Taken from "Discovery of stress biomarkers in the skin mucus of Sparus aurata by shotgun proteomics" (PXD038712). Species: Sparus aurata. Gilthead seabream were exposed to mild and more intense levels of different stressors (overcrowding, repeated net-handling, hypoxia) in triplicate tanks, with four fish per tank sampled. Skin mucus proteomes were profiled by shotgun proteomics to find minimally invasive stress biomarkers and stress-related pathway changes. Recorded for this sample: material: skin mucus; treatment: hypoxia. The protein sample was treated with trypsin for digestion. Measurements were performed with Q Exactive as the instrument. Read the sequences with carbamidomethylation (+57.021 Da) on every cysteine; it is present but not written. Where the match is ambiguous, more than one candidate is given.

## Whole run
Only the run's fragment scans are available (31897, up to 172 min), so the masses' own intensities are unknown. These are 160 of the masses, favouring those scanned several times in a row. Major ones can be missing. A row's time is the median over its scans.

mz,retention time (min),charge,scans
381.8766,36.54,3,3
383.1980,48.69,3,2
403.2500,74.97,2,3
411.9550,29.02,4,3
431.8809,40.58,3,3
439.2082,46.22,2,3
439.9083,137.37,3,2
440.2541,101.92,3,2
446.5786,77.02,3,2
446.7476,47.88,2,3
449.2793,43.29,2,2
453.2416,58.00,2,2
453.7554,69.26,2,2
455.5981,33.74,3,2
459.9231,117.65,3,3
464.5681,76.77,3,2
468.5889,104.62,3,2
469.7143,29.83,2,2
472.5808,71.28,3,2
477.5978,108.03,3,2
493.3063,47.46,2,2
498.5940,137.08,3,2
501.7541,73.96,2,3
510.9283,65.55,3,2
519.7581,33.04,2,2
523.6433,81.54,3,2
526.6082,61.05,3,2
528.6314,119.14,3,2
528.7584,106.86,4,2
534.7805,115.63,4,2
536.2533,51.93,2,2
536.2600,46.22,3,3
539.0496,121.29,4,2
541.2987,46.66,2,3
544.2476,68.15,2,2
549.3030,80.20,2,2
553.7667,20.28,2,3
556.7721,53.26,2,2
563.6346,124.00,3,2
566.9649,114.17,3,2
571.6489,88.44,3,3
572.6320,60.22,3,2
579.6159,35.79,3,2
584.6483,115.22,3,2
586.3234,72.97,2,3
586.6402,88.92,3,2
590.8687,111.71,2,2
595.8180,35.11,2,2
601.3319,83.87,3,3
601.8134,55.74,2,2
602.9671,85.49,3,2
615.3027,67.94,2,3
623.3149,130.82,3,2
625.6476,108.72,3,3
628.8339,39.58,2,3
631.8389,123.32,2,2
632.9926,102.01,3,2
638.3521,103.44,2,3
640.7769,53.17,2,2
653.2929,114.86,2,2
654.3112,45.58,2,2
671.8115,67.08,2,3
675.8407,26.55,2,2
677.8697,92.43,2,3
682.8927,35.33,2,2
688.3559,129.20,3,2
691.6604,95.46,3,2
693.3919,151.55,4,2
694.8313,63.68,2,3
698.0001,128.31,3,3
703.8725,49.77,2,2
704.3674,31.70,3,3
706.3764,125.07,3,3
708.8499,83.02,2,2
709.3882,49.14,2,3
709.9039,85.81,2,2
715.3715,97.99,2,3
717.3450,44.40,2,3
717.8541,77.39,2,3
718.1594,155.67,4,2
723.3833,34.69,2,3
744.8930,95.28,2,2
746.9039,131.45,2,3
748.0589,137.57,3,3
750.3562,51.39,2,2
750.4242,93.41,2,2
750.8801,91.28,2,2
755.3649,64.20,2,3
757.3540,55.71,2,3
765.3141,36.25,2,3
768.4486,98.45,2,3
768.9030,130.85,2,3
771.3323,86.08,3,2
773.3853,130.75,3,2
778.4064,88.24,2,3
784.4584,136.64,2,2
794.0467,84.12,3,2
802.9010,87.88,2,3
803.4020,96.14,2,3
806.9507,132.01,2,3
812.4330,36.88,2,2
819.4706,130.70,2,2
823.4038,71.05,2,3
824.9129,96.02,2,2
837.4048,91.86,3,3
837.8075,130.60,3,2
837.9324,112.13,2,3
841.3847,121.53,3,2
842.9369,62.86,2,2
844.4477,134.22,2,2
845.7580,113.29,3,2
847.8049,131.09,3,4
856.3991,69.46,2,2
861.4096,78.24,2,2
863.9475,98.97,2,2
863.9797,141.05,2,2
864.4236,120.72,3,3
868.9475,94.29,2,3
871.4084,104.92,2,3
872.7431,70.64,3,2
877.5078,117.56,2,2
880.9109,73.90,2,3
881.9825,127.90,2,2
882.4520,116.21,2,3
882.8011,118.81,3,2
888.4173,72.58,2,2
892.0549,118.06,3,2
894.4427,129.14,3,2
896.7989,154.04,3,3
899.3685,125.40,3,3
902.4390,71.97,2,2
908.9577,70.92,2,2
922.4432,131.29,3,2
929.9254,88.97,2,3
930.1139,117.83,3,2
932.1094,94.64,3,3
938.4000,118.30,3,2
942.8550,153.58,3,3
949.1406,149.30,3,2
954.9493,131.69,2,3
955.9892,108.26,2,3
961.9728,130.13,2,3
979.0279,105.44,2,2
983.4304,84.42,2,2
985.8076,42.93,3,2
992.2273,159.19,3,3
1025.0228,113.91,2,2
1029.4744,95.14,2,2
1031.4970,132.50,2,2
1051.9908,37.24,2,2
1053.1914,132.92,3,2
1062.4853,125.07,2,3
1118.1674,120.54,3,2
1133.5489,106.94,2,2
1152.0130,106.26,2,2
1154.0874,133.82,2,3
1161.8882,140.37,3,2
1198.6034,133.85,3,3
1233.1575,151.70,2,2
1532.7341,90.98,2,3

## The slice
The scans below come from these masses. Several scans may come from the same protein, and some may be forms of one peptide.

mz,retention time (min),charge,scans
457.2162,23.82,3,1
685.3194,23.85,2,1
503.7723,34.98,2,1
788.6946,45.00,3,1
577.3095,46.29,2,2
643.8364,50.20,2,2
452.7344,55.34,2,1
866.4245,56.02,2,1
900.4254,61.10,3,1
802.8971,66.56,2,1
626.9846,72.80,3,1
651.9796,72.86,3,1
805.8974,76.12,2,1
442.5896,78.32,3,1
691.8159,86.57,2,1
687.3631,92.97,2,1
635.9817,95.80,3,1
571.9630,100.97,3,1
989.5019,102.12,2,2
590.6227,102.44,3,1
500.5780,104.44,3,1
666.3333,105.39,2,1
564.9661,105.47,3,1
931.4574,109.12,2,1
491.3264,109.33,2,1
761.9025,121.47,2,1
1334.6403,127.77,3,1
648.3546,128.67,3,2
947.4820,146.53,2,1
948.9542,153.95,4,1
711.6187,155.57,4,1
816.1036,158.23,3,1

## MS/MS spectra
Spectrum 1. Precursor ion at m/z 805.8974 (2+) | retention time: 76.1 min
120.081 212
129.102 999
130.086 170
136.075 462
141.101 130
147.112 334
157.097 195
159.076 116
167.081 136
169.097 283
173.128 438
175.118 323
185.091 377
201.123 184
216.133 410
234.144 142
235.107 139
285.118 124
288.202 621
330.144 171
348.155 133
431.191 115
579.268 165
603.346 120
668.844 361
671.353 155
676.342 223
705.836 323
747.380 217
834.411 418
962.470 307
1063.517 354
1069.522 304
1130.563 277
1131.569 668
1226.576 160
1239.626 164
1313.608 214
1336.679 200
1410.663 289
What each peak is:
- 136.075: imm(Y)
- 157.097: int PS-CO
- 159.076: int SA
- 167.081: int PS-H2O
- 173.128: a2
- 175.118: y1
- 185.091: int PS
- 201.123: b2
- 288.202: y2
- 330.144: int PSY-H2O
- 348.155: int PSY
- 431.191: int AMDL
- 676.342: y6
- 705.836: y13²⁺
- 747.380: y7
- 834.411: y8
- 962.470: y9
- 1063.517: y10
- 1226.576: y11
- 1313.608: y12
- 1410.663: y13
Shortlist:
1. TVPSYTQSAAAMDLR, very strong
Source protein: Membrane-associated guanylate kinase, WW and PDZ domain-containing protein 3 (MAGI3, A0A671WBL7)

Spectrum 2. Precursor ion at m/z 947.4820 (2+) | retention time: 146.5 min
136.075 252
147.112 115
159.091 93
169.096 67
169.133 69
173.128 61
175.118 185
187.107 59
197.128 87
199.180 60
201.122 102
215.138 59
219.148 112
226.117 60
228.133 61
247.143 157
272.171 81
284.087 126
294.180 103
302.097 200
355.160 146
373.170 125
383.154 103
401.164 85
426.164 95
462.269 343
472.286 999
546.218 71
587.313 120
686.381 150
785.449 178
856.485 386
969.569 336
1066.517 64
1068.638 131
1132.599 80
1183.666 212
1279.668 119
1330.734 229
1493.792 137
What each peak is:
- 136.075: imm(Y)
- 169.133: int PV-CO
- 173.128: int VT-CO
- 175.118: y1
- 197.128: int PV
- 201.122: int VT
- 284.087: b3-H2O
- 302.097: b3
- 373.170: a4
- 383.154: b4-H2O
- 401.164: b4
- 426.164: int YFD
- 472.286: y4
- 546.218: b5-H2O
- 587.313: y5
- 686.381: y6
- 785.449: y7
- 856.485: y8
- 969.569: y9
- 1068.638: y10
- 1183.666: y11
- 1330.734: y12
- 1493.792: y13
Shortlist:
1. EGDVYFDVIAVVDPVTR, very strong
Source protein: UDP-glucose ceramide glucosyltransferase-like 1 (UGGT1, A0A671YMB6)

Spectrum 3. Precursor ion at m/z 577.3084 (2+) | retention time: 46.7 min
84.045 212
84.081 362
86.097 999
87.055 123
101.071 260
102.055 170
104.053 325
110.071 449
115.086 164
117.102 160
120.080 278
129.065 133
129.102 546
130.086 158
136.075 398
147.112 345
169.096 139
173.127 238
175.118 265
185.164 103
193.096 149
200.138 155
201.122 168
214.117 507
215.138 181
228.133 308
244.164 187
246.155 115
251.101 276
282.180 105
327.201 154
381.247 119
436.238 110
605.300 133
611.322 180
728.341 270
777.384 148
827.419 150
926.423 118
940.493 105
What each peak is:
- 84.045: imm(E-H2O)
- 84.081: imm(K-NH3)
- 86.097: imm(L/I)
- 87.055: imm(N)
- 102.055: imm(E)
- 129.102: y1-H2O
- 130.086: y1-NH3
- 136.075: imm(Y)
- 147.112: y1
- 214.117: b2
- 327.201: b3
- 436.238: y4
- 728.341: y6
- 940.493: y8
Shortlist:
1. VNLVYETTSK, very strong
Source protein: Cingulin b (cgnb, A0A671UQ60)

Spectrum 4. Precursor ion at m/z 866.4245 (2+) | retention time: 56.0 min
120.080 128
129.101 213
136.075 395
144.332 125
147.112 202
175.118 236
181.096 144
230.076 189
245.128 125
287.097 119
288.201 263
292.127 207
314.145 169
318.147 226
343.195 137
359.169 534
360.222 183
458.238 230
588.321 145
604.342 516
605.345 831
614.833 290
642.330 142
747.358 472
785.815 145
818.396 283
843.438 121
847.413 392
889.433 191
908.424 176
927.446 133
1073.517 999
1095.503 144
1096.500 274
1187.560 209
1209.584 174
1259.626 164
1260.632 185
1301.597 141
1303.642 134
What each peak is:
- 175.118: y1
- 318.147: b3
- 747.358: y7
- 818.396: y8
- 889.433: y9
- 1073.517: y11
- 1187.560: y12
- 1301.597: y13
Shortlist:
1. LGM(+15.99)INNPSAAPSAETSR, very strong
Source protein: UDP-glucose ceramide glucosyltransferase-like 1 (UGGT1, A0A671YMB6)

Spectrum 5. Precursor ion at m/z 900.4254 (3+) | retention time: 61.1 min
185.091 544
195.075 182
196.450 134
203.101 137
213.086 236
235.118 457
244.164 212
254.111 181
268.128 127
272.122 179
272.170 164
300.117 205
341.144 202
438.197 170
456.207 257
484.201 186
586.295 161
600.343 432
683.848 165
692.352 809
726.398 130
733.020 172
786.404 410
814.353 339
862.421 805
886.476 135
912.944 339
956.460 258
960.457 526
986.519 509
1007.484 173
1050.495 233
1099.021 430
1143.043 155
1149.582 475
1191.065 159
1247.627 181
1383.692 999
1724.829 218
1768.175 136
What each peak is:
- 185.091: int SP
- 203.101: a2
- 213.086: b2-H2O
- 235.118: int PH
- 254.111: int SPS-H2O
- 272.122: int SPS
- 272.170: y2
- 300.117: b3-H2O
- 341.144: int PQD
- 438.197: int PQDP
- 484.201: b5-H2O
- 600.343: y6
- 692.352: y13²⁺
- 786.404: y8
- 862.421: y16²⁺
- 912.944: y17²⁺
- 956.460: y18²⁺
- 986.519: y10
- 1050.495: y20²⁺
- 1099.021: y21²⁺
- 1149.582: y11
- 1191.065: y23²⁺
- 1383.692: y13
Shortlist:
1. ETSPSPSTSTPQDPHYTVADGGTLPR via the M+1 peak, strong
Source protein: Membrane-associated guanylate kinase, WW and PDZ domain-containing protein 3 (MAGI3, A0A671WBL7)

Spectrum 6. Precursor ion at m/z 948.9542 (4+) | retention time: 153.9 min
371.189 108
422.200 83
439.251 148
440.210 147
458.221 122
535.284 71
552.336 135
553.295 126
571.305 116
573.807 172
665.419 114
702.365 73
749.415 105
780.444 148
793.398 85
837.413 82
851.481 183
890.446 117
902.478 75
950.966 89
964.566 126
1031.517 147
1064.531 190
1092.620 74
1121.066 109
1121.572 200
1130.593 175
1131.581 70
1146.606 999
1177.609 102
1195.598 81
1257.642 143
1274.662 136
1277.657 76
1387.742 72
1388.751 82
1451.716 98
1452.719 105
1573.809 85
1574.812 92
What each peak is:
- 702.365: y5
- 890.446: y15²⁺
- 902.478: y7
- 1031.517: y8
- 1130.593: y9
- 1277.657: y10
- 1451.716: y12
- 1452.719: y12 isotope
Shortlist:
1. EMAEGSMHNLLETDVEQVSQLSSFVESLVQYHR, weak
Source protein: Endophilin-A (SH3GL1, A0A671WZX0), if the peptide is right

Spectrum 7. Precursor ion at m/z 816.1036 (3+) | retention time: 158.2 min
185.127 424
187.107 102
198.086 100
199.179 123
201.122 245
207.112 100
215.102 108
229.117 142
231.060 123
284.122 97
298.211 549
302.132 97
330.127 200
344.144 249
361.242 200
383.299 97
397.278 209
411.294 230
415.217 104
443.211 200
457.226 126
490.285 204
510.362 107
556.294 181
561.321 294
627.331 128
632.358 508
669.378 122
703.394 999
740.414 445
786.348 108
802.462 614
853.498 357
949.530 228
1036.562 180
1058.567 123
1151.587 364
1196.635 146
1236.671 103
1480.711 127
What each peak is:
- 185.127: b2
- 187.107: int VD-CO
- 201.122: int DI-CO
- 215.102: int VD
- 229.117: int DI
- 231.060: int DD
- 284.122: int VDS-H2O
- 298.211: b3
- 302.132: int VDS
- 330.127: int VDD
- 344.144: int DDI
- 361.242: y3
- 383.299: a4
- 397.278: int AIIV
- 411.294: b4
- 415.217: int AETL
- 443.211: int IVDD
- 457.226: int DDII
- 490.285: y4
- 510.362: b5
- 561.321: y5
- 632.358: y6
- 703.394: y7
- 740.414: b7
- 802.462: y8
- 853.498: b8
- 949.530: y9
- 1036.562: y10
- 1151.587: y11
- 1196.635: b11
- 1480.711: y14
Shortlist:
1. IAIIVDDIIDDVDSFVAAAETLK, very strong
Source protein: a variant or close relative of Phosphoribosyl pyrophosphate synthetase associated protein 1 (PRPSAP1, A0A671YLQ3)

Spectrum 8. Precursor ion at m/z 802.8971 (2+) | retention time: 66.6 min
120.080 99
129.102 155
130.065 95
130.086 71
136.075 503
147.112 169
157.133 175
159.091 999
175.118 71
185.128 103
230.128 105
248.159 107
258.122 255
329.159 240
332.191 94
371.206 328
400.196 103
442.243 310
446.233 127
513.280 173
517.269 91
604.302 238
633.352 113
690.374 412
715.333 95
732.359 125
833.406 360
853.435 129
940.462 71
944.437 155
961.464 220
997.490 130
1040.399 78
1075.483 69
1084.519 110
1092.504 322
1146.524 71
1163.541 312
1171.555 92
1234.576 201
What each peak is:
- 129.102: y1-H2O
- 130.086: y1-NH3
- 147.112: y1
- 157.133: a2
- 159.091: imm(W)
- 185.128: b2
- 230.128: int WA-CO
- 258.122: int WA
- 329.159: int WAA
- 332.191: y3
- 371.206: b3
- 442.243: b4
- 446.233: y4
- 513.280: b5
- 517.269: y5
- 604.302: y6
- 715.333: y7-NH3
- 732.359: y7
- 833.406: y8
- 944.437: y9-NH3
- 961.464: y9
- 1075.483: y10-NH3
- 1092.504: y10
- 1146.524: y11-NH3
- 1163.541: y11
- 1234.576: y12
Shortlist:
1. AIWAAMQTQSANNAK, very strong
Source protein: UDP-glucose ceramide glucosyltransferase-like 1 (UGGT1, A0A671YMB6)

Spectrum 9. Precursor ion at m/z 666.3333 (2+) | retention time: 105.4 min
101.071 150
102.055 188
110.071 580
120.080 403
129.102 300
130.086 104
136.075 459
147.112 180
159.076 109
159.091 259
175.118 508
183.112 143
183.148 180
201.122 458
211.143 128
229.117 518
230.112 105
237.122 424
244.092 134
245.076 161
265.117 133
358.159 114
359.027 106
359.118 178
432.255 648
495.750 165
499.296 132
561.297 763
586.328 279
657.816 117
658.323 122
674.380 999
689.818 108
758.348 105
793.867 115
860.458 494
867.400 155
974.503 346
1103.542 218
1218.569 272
What each peak is:
- 102.055: imm(E)
- 159.091: imm(W)
- 175.118: y1
- 201.122: a2
- 229.117: b2
- 244.092: int EN
- 245.076: int DE
- 358.159: b3
- 359.118: int DEN
- 432.255: y4
- 561.297: y5
- 657.816: prec-NH3²⁺
- 658.323: prec-NH3²⁺ isotope
- 674.380: y6
- 860.458: y7
- 974.503: y8
- 1103.542: y9
- 1218.569: y10
Shortlist:
1. IDENWLEGSIR, very strong
Source protein: Endophilin-A (SH3GL1, A0A671WZX0)

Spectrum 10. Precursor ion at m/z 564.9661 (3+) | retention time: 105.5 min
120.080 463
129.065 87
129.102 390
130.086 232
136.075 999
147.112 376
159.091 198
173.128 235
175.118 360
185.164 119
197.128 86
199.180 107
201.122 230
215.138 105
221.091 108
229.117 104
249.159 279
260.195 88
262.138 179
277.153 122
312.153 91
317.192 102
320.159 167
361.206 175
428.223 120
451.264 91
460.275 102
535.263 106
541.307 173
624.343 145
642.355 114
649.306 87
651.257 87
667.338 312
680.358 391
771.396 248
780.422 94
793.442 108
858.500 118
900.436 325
What each peak is:
- 129.102: y1-H2O
- 130.086: y1-NH3
- 136.075: imm(Y)
- 147.112: y1
- 197.128: int LT-H2O
- 215.138: int LT
- 221.091: int GY
- 262.138: y2
- 320.159: int GYV
- 361.206: y3
- 428.223: b4
- 460.275: y4
- 541.307: b5
- 624.343: b6-H2O
- 642.355: b6
- 680.358: y6
- 771.396: b7
- 793.442: y7
- 900.436: b8
Shortlist:
1. GRDVLTEELGYVVDK, very strong
Source protein: Huntingtin interacting protein 1 related (HIP1R, A0A671UNL4)

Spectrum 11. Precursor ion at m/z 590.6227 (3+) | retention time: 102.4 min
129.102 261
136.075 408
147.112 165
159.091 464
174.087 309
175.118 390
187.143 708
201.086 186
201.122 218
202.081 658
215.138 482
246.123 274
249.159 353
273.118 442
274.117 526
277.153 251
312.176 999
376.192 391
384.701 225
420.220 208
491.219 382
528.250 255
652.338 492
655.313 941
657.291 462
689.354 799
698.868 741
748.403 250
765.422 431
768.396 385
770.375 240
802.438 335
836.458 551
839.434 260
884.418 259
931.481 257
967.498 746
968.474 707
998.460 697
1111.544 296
What each peak is:
- 159.091: imm(W)
- 174.087: a2
- 175.118: y1
- 202.081: b2
- 273.118: b3
- 312.176: y2
- 491.219: y8-NH3²⁺
- 528.250: y4
- 657.291: y5
- 770.375: y6
- 884.418: y7
- 998.460: y8
- 1111.544: y9
Shortlist:
1. NSAISWINNLETDHR, very strong
Source protein: UDP-glucose ceramide glucosyltransferase-like 1 (UGGT1, A0A671YMB6)

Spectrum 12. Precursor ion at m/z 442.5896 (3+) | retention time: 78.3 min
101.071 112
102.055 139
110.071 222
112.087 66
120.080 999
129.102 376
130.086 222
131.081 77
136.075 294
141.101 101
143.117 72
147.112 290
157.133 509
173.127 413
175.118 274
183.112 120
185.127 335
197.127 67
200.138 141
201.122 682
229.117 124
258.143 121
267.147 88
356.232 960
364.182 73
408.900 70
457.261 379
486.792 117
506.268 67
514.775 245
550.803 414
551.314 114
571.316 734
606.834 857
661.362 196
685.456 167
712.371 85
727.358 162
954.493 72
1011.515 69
What each peak is:
- 112.087: imm(R-NH3)
- 157.133: a2
- 175.118: y1
- 185.127: b2
- 201.122: int LD-CO
- 229.117: int LD
- 356.232: y6²⁺
- 457.261: y8²⁺
- 514.775: y9²⁺
- 571.316: y10²⁺
- 606.834: y11²⁺
- 1011.515: y9-NH3
Shortlist:
1. IALDSDLRPLGR, very strong
Source protein: Survival of motor neuron-related-splicing factor 30 (TDRD3, A0A671XV42)

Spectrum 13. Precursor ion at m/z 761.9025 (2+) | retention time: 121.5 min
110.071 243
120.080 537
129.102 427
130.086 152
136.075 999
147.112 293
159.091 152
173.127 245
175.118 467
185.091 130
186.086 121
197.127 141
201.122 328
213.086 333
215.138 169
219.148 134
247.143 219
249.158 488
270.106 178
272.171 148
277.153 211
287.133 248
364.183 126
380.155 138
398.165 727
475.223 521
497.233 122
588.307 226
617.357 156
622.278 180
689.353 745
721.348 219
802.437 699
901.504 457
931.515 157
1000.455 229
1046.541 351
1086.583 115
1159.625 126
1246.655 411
What each peak is:
- 136.075: imm(Y)
- 175.118: y1
- 249.158: a2
- 277.153: b2
- 364.183: b3
- 617.357: y5
- 931.515: y8
- 1046.541: y9
- 1159.625: y10
- 1246.655: y11
Shortlist:
1. YLSLDQSVIELSR, strong
Source protein: Conserved oligomeric Golgi complex subunit 4 (COG4, A0A671UC72)

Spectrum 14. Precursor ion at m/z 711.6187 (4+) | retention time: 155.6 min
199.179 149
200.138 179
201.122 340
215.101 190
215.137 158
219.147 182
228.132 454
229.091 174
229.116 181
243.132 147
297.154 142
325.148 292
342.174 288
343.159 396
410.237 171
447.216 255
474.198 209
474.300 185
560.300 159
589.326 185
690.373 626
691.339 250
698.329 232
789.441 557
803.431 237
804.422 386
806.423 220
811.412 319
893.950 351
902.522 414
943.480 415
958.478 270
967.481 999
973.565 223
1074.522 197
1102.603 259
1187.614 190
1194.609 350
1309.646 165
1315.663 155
What each peak is:
- 698.329: b6
- 806.423: y6
- 811.412: b7
- 893.950: y15²⁺
- 943.480: y7
- 958.478: b8
- 1074.522: y8
- 1187.614: y9
- 1315.663: y10
Shortlist:
1. DKEPEVLFVGDSLVQLMHQFGIWR, strong
Source protein: Platelet-activating factor acetylhydrolase IB subunit alpha1 (PAFAH1B3, A0A671WH66)
Probable co-eluting peptide: DVQMVQSQIEAIVTDLVSR/3 at m/z 711.04, with b2 215.101, b3 343.159, b4 474.198, y4 474.300, y5 589.326, y6 690.373, y7 789.441, y8 902.522, y9 973.565, y10 1102.603

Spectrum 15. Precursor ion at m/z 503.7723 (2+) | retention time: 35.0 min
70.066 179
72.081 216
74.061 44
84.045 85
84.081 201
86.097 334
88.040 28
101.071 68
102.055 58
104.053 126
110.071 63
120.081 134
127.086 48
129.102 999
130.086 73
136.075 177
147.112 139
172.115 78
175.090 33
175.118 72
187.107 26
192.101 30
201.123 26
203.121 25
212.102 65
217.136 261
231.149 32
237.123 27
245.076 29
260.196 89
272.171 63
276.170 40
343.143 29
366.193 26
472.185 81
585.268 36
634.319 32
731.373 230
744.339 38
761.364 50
What each peak is:
- 70.066: imm(P)
- 84.045: imm(E-H2O)
- 84.081: imm(K-NH3)
- 86.097: imm(L/I)
- 102.055: imm(E)
- 104.053: imm(M)
- 120.081: imm(F)
- 129.102: y1-H2O
- 130.086: y1-NH3
- 147.112: y1
- 260.196: y2
- 276.170: b2
- 343.143: int PNM
- 366.193: y6²⁺
- 472.185: int PNME
- 585.268: int PNMEL
- 634.319: y5
- 731.373: y6
Shortlist:
1. FKPNMELK, strong
Source protein: Proteasome subunit beta (PSMB10, A0A671VLI8)

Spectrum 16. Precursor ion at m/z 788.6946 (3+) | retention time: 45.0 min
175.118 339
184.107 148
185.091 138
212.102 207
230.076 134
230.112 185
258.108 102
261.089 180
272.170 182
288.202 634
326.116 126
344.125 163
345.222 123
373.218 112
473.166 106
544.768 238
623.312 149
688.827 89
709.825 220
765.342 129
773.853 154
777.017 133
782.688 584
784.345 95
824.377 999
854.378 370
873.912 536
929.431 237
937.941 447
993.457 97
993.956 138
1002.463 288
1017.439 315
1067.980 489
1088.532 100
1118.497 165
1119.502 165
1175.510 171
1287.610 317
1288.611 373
What each peak is:
- 175.118: y1
- 212.102: b2-H2O
- 230.112: b2
- 258.108: int EQ
- 261.089: int ME
- 344.125: b3-NH3
- 473.166: b4-NH3
- 544.768: y8²⁺
- 709.825: y11²⁺
- 765.342: y12-NH3²⁺
- 773.853: y12²⁺
- 782.688: prec-H2O³⁺
- 824.377: y13²⁺
- 873.912: y14²⁺
- 929.431: y15-NH3²⁺
- 937.941: y15²⁺
- 993.457: y16-H2O²⁺
- 993.956: y16-NH3²⁺
- 1002.463: y16²⁺
- 1067.980: y17²⁺
- 1088.532: y8
- 1118.497: y18²⁺
Shortlist:
1. QTMEQVTQSQDQIEEERER, very strong
Source protein: Cingulin b (cgnb, A0A671UQ60)

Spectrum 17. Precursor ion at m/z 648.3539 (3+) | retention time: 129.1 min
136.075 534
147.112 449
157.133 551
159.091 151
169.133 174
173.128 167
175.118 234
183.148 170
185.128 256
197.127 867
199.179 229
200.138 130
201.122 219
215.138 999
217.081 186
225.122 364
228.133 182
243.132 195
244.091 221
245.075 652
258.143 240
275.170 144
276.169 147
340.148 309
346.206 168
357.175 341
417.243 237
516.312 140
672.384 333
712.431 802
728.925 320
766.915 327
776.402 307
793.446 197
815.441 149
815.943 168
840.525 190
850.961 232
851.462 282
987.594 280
What each peak is:
- 147.112: y1
- 169.133: int PV-CO
- 197.127: int PV
- 200.138: int LN-CO
- 215.138: a2
- 217.081: int DE-CO
- 225.122: b2-H2O
- 228.133: int LN
- 243.132: b2
- 244.091: int NE
- 245.075: int DE
- 258.143: y2-NH3
- 275.170: y2
- 276.169: int FK
- 340.148: b3-H2O
- 346.206: y3
- 357.175: int ELN
- 417.243: y4
- 516.312: y5
- 672.384: y12²⁺
- 712.431: y7
- 728.925: y13²⁺
- 793.446: y14²⁺
- 840.525: y8
- 850.961: y15²⁺
- 851.462: y15²⁺ isotope
- 987.594: y9
Shortlist:
1. ELDELNELFKPVVAAQK, very strong
Source protein: Zinc finger CCCH domain-containing protein 15 (ZC3H15, A0A671VK79)

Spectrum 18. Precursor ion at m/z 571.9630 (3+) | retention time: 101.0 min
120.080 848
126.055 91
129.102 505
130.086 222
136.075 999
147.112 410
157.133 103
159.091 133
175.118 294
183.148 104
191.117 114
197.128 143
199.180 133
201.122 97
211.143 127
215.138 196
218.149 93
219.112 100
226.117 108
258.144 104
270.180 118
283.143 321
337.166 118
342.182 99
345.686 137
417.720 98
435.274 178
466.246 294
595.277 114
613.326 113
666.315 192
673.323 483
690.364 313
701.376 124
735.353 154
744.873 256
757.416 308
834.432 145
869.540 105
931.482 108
What each peak is:
- 129.102: y1-H2O
- 130.086: y1-NH3
- 147.112: y1
- 201.122: y2-NH3
- 218.149: y2
- 345.686: y6²⁺
- 690.364: y6
Shortlist:
1. NTTGHTGLELPLMMAK, weak
Source protein: Phosphoribosyl pyrophosphate synthetase associated protein 1 (PRPSAP1, A0A671YLQ3), if the peptide is right

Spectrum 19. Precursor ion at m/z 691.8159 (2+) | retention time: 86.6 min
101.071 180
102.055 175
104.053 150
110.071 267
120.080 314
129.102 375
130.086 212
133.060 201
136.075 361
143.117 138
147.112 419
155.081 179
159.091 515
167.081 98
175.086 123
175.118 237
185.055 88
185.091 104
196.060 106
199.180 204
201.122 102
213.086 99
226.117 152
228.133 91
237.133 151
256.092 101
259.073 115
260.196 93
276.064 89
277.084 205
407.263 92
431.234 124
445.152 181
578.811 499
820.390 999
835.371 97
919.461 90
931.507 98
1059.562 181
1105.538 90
What each peak is:
- 101.071: imm(Q)
- 102.055: a1
- 104.053: imm(M)
- 136.075: imm(Y)
- 159.091: imm(W)
- 175.118: y1
- 213.086: b2-CH4SO
- 259.073: b2-H2O
- 277.084: b2
- 431.234: y4
- 445.152: b3-H2O
- 820.390: y7
- 919.461: y8
- 1105.538: y9
Shortlist:
1. EM(+15.99)WVPYEAGQR via the M+1 peak, strong
Source protein: Desmoplakin b (LOC115591463, A0A671W225)

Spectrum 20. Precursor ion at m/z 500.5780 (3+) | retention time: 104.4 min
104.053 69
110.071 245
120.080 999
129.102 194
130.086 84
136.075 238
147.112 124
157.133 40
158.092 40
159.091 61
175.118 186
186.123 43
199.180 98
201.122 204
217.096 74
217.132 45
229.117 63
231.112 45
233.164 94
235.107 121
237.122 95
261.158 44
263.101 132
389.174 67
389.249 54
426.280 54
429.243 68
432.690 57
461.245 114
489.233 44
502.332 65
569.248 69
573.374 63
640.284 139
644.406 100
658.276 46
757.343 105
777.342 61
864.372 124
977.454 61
What each peak is:
- 110.071: imm(H)
- 120.080: imm(F)
- 136.075: imm(Y)
- 158.092: y1-NH3
- 175.118: y1
- 201.122: int LS
- 233.164: int FL-CO
- 235.107: a2
- 261.158: int FL
- 263.101: b2
- 389.174: y6²⁺
- 432.690: y7²⁺
- 489.233: y8²⁺
- 569.248: y4
- 640.284: y5
- 777.342: y6
- 864.372: y7
- 977.454: y8
Shortlist:
1. FDFLLSHAAYCR, strong
Source protein: UDP-glucose ceramide glucosyltransferase-like 1 (UGGT1, A0A671YMB6)

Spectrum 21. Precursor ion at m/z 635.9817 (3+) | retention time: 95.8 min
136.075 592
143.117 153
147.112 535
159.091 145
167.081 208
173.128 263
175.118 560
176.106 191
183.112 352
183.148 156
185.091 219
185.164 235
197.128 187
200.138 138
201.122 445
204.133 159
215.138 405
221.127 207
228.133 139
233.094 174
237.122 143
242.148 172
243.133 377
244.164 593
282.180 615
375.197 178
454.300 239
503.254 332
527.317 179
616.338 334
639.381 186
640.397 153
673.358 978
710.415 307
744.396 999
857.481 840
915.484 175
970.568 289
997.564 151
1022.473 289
What each peak is:
- 175.118: y1
- 233.094: a2
- 242.148: int LAG
- 375.197: y3
- 503.254: y4
- 616.338: y5
- 673.358: y6
- 744.396: y7
- 857.481: y8
Shortlist:
1. EMSGTQLNSTLAGLQAER, strong
Source protein: Huntingtin interacting protein 1 related (HIP1R, A0A671UNL4)

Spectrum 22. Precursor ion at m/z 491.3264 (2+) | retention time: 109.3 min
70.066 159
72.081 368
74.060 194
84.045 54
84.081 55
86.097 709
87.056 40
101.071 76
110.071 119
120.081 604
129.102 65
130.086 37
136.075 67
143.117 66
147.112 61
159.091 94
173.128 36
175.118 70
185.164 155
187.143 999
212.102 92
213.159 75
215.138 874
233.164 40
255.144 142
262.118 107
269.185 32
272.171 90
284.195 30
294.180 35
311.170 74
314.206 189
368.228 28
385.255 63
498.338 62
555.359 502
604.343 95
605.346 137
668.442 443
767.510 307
What each peak is:
- 70.066: imm(P)
- 72.081: imm(V)
- 74.060: a1
- 86.097: imm(L/I)
- 175.118: y1
- 185.164: int LV-CO
- 187.143: a2
- 213.159: int LV
- 215.138: b2
- 255.144: y2-NH3
- 272.171: y2
- 284.195: int LGI
- 314.206: b3
- 368.228: y3-NH3
- 385.255: y3
- 498.338: y4
- 555.359: y5
- 668.442: y6
- 767.510: y7
Shortlist:
1. TLVLGILPR, very strong
Source protein: Platelet-activating factor acetylhydrolase IB subunit alpha1 (PAFAH1B3, A0A671WH66)

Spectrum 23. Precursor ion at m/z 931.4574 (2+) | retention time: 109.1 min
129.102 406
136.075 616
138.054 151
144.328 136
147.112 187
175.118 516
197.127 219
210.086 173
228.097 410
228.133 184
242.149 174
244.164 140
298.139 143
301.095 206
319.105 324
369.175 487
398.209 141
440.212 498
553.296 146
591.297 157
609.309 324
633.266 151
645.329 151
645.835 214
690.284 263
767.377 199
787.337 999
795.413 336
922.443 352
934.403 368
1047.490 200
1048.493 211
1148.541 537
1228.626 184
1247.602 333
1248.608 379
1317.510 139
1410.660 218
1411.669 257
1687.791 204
What each peak is:
- 136.075: imm(Y)
- 175.118: y1
- 242.149: int VAA
- 298.139: b3
- 369.175: b4
- 440.212: b5
- 553.296: b6
- 591.297: y4-H2O
- 609.309: y4
- 922.443: prec-H2O²⁺
- 1687.791: b15
Shortlist:
1. (-17.03)-QSVAALQTQLDDYRDR, strong
Source protein: Cingulin b (cgnb, A0A671UQ60)

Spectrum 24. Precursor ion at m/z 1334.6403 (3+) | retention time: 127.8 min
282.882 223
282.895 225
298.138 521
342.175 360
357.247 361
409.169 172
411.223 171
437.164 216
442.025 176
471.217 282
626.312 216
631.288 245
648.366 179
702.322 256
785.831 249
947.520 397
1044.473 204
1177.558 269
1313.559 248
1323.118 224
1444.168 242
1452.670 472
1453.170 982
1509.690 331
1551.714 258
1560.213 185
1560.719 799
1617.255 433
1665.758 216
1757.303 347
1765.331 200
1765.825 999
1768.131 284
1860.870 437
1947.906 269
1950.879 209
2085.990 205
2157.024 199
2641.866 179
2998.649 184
What each peak is:
- 298.138: int EPA
- 342.175: b3
- 357.247: y3
- 411.223: int PAEI
- 471.217: b4
- 626.312: int PAEITN
- 648.366: y6
- 947.520: y9
- 1444.168: y29-NH3²⁺
- 1452.670: y29²⁺
- 1453.170: y29²⁺ isotope
- 1509.690: y30²⁺
- 1551.714: y31-NH3²⁺
- 1560.213: y31²⁺
- 1560.719: y31²⁺ isotope
- 1765.331: y35²⁺
- 1765.825: y35²⁺ isotope
- 1860.870: y18
- 1947.906: y19
Shortlist:
1. LNNEPAEITNPYSAAASTAHSPVSAAEDEDGEIFGSPLK via the M+2 peak, strong
Source protein: Cingulin b (cgnb, A0A671UQ60)

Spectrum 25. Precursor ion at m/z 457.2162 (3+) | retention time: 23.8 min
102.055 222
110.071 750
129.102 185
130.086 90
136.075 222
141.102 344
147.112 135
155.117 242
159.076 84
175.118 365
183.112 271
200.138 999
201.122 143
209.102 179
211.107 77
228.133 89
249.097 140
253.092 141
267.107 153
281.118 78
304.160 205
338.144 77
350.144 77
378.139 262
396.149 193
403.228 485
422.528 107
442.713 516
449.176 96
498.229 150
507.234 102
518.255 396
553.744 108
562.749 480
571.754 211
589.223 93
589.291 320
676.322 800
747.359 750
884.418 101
What each peak is:
- 102.055: imm(E)
- 110.071: imm(H)
- 159.076: int AS
- 175.118: y1
- 200.138: a2
- 209.102: int HA
- 211.107: b2-NH3
- 228.133: b2
- 249.097: int EH-H2O
- 267.107: int EH
- 304.160: y2
- 338.144: int EHA
- 378.139: int EEH-H2O
- 396.149: int EEH
- 403.228: y3
- 442.713: y8²⁺
- 498.229: y9-H2O²⁺
- 507.234: y9²⁺
- 518.255: y4
- 562.749: y10-H2O²⁺
- 571.754: y10²⁺
- 589.291: y5
- 676.322: y6
- 747.359: y7
- 884.418: y8
Shortlist:
1. NIEEHASADVER, very strong
Source protein: small monomeric GTPase (RAB8A, A0A671VIY7)

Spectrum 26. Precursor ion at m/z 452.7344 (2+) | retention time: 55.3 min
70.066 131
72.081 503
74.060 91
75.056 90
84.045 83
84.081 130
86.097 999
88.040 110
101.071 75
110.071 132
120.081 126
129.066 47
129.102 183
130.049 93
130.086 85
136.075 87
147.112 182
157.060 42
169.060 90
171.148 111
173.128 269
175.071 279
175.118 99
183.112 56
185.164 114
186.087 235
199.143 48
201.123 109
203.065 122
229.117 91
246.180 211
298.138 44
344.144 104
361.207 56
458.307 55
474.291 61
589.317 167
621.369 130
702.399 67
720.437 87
What each peak is:
- 72.081: imm(V)
- 84.081: imm(K-NH3)
- 86.097: imm(L/I)
- 88.040: a1
- 129.102: y1-H2O
- 130.086: y1-NH3
- 147.112: y1
- 173.128: int SL-CO
- 175.071: a2
- 183.112: int SL-H2O
- 201.123: int SL
- 203.065: b2
- 229.117: int LD
- 246.180: y2
- 298.138: b3-H2O
- 344.144: int DID
- 361.207: y3
- 474.291: y4
- 589.317: y5
- 702.399: y6
Shortlist:
1. DSLDIDVK, very strong
Source protein: Endophilin-A (SH3GL1, A0A671WZX0)

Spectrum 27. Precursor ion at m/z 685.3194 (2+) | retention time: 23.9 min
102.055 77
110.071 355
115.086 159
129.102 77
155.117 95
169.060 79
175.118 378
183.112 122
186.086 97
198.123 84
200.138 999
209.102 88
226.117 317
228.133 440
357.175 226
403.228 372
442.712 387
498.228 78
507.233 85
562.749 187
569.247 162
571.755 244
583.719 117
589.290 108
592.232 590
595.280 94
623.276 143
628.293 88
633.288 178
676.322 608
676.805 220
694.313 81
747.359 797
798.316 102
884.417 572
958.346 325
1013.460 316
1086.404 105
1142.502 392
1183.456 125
Same neutral mass as scan 25, in a different charge state and at about the same time. The peaks in common include that scan's y3, y5, y6, y7, y8, y8²⁺, y9²⁺ and y10²⁺.
What each peak is:
- 102.055: imm(E)
- 110.071: imm(H)
- 175.118: y1
- 200.138: a2
- 209.102: int HA
- 228.133: b2
- 357.175: b3
- 403.228: y3
- 442.712: y8²⁺
- 498.228: y9-H2O²⁺
- 507.233: y9²⁺
- 562.749: y10-H2O²⁺
- 571.755: y10²⁺
- 589.290: y5
- 595.280: a5
- 623.276: b5
- 628.293: y11²⁺
- 676.322: y6
- 676.805: prec-NH3²⁺
- 694.313: b6
- 747.359: y7
- 884.417: y8
- 1013.460: y9
- 1142.502: y10
Shortlist:
1. NIEEHASADVER, very strong
Source protein: small monomeric GTPase (RAB8A, A0A671VIY7)
Probable co-eluting peptide: ANPQCNDSFCR/2 at m/z 684.77, with b2 186.086, y4 569.247, y6 798.316, y7 958.346, y8 1086.404, y9 1183.456

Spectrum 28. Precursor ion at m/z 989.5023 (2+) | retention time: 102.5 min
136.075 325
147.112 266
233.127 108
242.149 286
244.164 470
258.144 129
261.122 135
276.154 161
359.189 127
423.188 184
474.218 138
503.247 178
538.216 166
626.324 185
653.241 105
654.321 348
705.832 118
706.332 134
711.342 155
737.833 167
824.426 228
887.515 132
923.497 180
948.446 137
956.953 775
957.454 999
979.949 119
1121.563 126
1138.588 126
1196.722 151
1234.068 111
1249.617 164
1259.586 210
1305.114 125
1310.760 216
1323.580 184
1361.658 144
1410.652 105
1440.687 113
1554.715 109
What each peak is:
- 136.075: imm(Y)
- 147.112: y1
- 244.164: y2
- 887.515: y8
- 1196.722: y11
- 1310.760: y13
Shortlist:
1. GSYNDMGGPVITTQVTIPK, strong
Source protein: Heterogeneous nuclear ribonucleoprotein K (HNRNPK, A0A671V346)

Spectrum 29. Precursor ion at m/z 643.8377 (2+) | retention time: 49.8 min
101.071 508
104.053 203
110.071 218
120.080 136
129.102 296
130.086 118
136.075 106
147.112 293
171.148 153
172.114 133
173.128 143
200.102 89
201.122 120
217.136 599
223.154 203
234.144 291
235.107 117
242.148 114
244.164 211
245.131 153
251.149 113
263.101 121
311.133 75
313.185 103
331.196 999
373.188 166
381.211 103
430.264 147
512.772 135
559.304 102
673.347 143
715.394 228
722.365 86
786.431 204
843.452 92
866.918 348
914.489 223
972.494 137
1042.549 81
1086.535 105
What each peak is:
- 129.102: y1-H2O
- 130.086: y1-NH3
- 147.112: y1
- 173.128: a2
- 201.122: b2
- 244.164: y2
- 313.185: y3-H2O
- 331.196: y3
- 673.347: y6
- 786.431: y7
- 972.494: y9
- 1086.535: y10
Shortlist:
1. LSNGELDNISPK, strong
Source protein: Platelet-activating factor acetylhydrolase IB subunit alpha1 (PAFAH1B3, A0A671WH66)

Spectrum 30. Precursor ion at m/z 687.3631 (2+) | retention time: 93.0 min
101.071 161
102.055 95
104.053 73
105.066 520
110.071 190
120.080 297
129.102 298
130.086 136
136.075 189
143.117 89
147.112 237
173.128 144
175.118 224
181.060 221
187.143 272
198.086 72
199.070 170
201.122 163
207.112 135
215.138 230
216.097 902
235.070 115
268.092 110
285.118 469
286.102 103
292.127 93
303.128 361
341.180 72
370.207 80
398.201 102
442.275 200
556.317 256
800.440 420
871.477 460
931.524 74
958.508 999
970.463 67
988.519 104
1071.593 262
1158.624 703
What each peak is: -
Shortlist: no confident match

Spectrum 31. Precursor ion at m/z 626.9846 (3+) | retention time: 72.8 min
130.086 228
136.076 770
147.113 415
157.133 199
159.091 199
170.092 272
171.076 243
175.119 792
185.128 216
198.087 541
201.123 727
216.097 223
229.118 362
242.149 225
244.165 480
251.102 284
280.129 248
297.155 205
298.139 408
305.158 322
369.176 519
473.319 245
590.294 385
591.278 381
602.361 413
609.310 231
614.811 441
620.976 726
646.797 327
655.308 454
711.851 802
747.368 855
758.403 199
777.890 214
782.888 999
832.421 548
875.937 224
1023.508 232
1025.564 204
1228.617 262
What each peak is:
- 136.076: imm(Y)
- 157.133: int AL-CO
- 175.119: y1
- 185.128: int AL
- 198.087: b2-H2O
- 201.123: int LD-CO
- 216.097: b2
- 229.118: int LD
- 242.149: int LQ
- 297.155: b3-H2O
- 298.139: b3-NH3
- 305.158: y4²⁺
- 369.176: b4-NH3
- 591.278: y9²⁺
- 609.310: y4
- 620.976: prec-H2O³⁺
- 646.797: y10-NH3²⁺
- 655.308: y10²⁺
- 711.851: y11²⁺
- 747.368: y12²⁺
- 782.888: y13²⁺
- 832.421: y14²⁺
- 875.937: y15²⁺
Shortlist:
1. QSVAALQTQLDDYRDR, very strong
Source protein: Cingulin b (cgnb, A0A671UQ60)

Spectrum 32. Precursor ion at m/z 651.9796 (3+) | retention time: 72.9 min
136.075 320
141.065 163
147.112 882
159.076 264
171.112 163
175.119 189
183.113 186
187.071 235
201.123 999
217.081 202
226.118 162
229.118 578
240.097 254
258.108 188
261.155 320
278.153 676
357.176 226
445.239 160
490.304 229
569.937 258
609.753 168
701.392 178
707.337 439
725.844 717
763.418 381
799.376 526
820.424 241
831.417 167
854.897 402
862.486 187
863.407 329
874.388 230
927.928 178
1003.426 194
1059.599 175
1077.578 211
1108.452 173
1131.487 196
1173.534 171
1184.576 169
What each peak is:
- 141.065: int GT-H2O
- 147.112: y1
- 159.076: int GT
- 201.123: a2
- 229.118: b2
- 240.097: int EQ-H2O
- 258.108: int EQ
- 278.153: y2
- 357.176: b3
- 490.304: y4
- 725.844: y13²⁺
- 799.376: y14²⁺
- 854.897: y15-NH3²⁺
- 863.407: y15²⁺
- 927.928: y16²⁺
Shortlist:
1. VEQFGTEEDRASDLVMK, strong
Source protein: UDP-glucose ceramide glucosyltransferase-like 1 (UGGT1, A0A671YMB6)
Probable co-eluting peptide: GESDRLSEEQLSEMVNK/3 at m/z 650.97, with b2 187.071, y2 261.155, y6 707.337, y7 820.424, b8 874.388, b9 1003.426, b10 1131.487

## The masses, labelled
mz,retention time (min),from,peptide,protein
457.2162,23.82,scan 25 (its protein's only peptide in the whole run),NIEEHASADVER,RAB8A (rests on one peptide)
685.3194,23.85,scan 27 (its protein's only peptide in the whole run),NIEEHASADVER,RAB8A (rests on one peptide)
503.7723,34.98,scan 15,FKPNMELK,PSMB10
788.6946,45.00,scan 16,QTMEQVTQSQDQIEEERER,cgnb
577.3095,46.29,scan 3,VNLVYETTSK,cgnb
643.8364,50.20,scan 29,LSNGELDNISPK,PAFAH1B3
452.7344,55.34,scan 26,DSLDIDVK,SH3GL1
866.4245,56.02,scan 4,LGM(+15.99)INNPSAAPSAETSR,UGGT1
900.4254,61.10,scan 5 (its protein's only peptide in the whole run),ETSPSPSTSTPQDPHYTVADGGTLPR via the M+1 peak,MAGI3 (rests on one peptide)
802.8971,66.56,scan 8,AIWAAMQTQSANNAK,UGGT1
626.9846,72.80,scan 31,QSVAALQTQLDDYRDR,cgnb
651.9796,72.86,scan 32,VEQFGTEEDRASDLVMK,UGGT1
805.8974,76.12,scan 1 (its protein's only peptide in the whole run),TVPSYTQSAAAMDLR,MAGI3 (rests on one peptide)
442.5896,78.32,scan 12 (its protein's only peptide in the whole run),IALDSDLRPLGR,TDRD3 (rests on one peptide)
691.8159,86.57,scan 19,EM(+15.99)WVPYEAGQR via the M+1 peak,Desmoplakin b (A0A671W225)
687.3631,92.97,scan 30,unassigned,-
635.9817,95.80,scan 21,EMSGTQLNSTLAGLQAER,HIP1R
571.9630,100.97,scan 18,NTTGHTGLELPLMMAK (uncertain),"PRPSAP1, if the peptide is right"
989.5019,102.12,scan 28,GSYNDMGGPVITTQVTIPK,HNRNPK
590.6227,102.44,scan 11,NSAISWINNLETDHR,UGGT1
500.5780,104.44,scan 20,FDFLLSHAAYCR,UGGT1
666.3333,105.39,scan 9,IDENWLEGSIR,SH3GL1
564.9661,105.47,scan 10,GRDVLTEELGYVVDK,HIP1R
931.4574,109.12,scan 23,(-17.03)-QSVAALQTQLDDYRDR,cgnb
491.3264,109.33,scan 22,TLVLGILPR,PAFAH1B3
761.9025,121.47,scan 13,YLSLDQSVIELSR,COG4
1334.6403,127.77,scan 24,LNNEPAEITNPYSAAASTAHSPVSAAEDEDGEIFGSPLK via the M+2 peak,cgnb
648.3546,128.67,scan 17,ELDELNELFKPVVAAQK,ZC3H15
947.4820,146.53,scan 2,EGDVYFDVIAVVDPVTR,UGGT1
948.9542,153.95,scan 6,EMAEGSMHNLLETDVEQVSQLSSFVESLVQYHR (uncertain),"SH3GL1, if the peptide is right"
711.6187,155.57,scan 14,DKEPEVLFVGDSLVQLMHQFGIWR,PAFAH1B3
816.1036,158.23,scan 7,IAIIVDDIIDDVDSFVAAAETLK,a variant or close relative of PRPSAP1

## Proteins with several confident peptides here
- Scans 1 and 5: 2 peptides of Membrane-associated guanylate kinase, WW and PDZ domain-containing protein 3 (MAGI3, A0A671WBL7). These scans cover residues 261-275 and 514-539 of its 1469 residues.
- Scans 2, 4, 8, 11, 20 and 32: 6 peptides of UDP-glucose ceramide glucosyltransferase-like 1 (UGGT1, A0A671YMB6). These scans cover residues 446-460, 784-800, 804-818, 861-872, 924-940 and 973-989 of its 1539 residues.
- Scans 3, 16, 23, 24 and 31: 4 peptides of Cingulin b (cgnb, A0A671UQ60). These scans cover residues 105-143, 421-430, 571-589 and 872-887 of its 1206 residues.
- Scans 9 and 26: 2 peptides of Endophilin-A (SH3GL1, A0A671WZX0). These scans cover residues 129-136 and 333-343 of its 361 residues. Scan 6 may belong here too.
- Scans 10 and 21: 2 peptides of Huntingtin interacting protein 1 related (HIP1R, A0A671UNL4). These scans cover residues 489-506 and 721-735 of its 998 residues.
- Scans 14, 22 and 29: 3 peptides of Platelet-activating factor acetylhydrolase IB subunit alpha1 (PAFAH1B3, A0A671WH66). These scans cover residues 37-60, 85-96 and 134-142 of its 223 residues.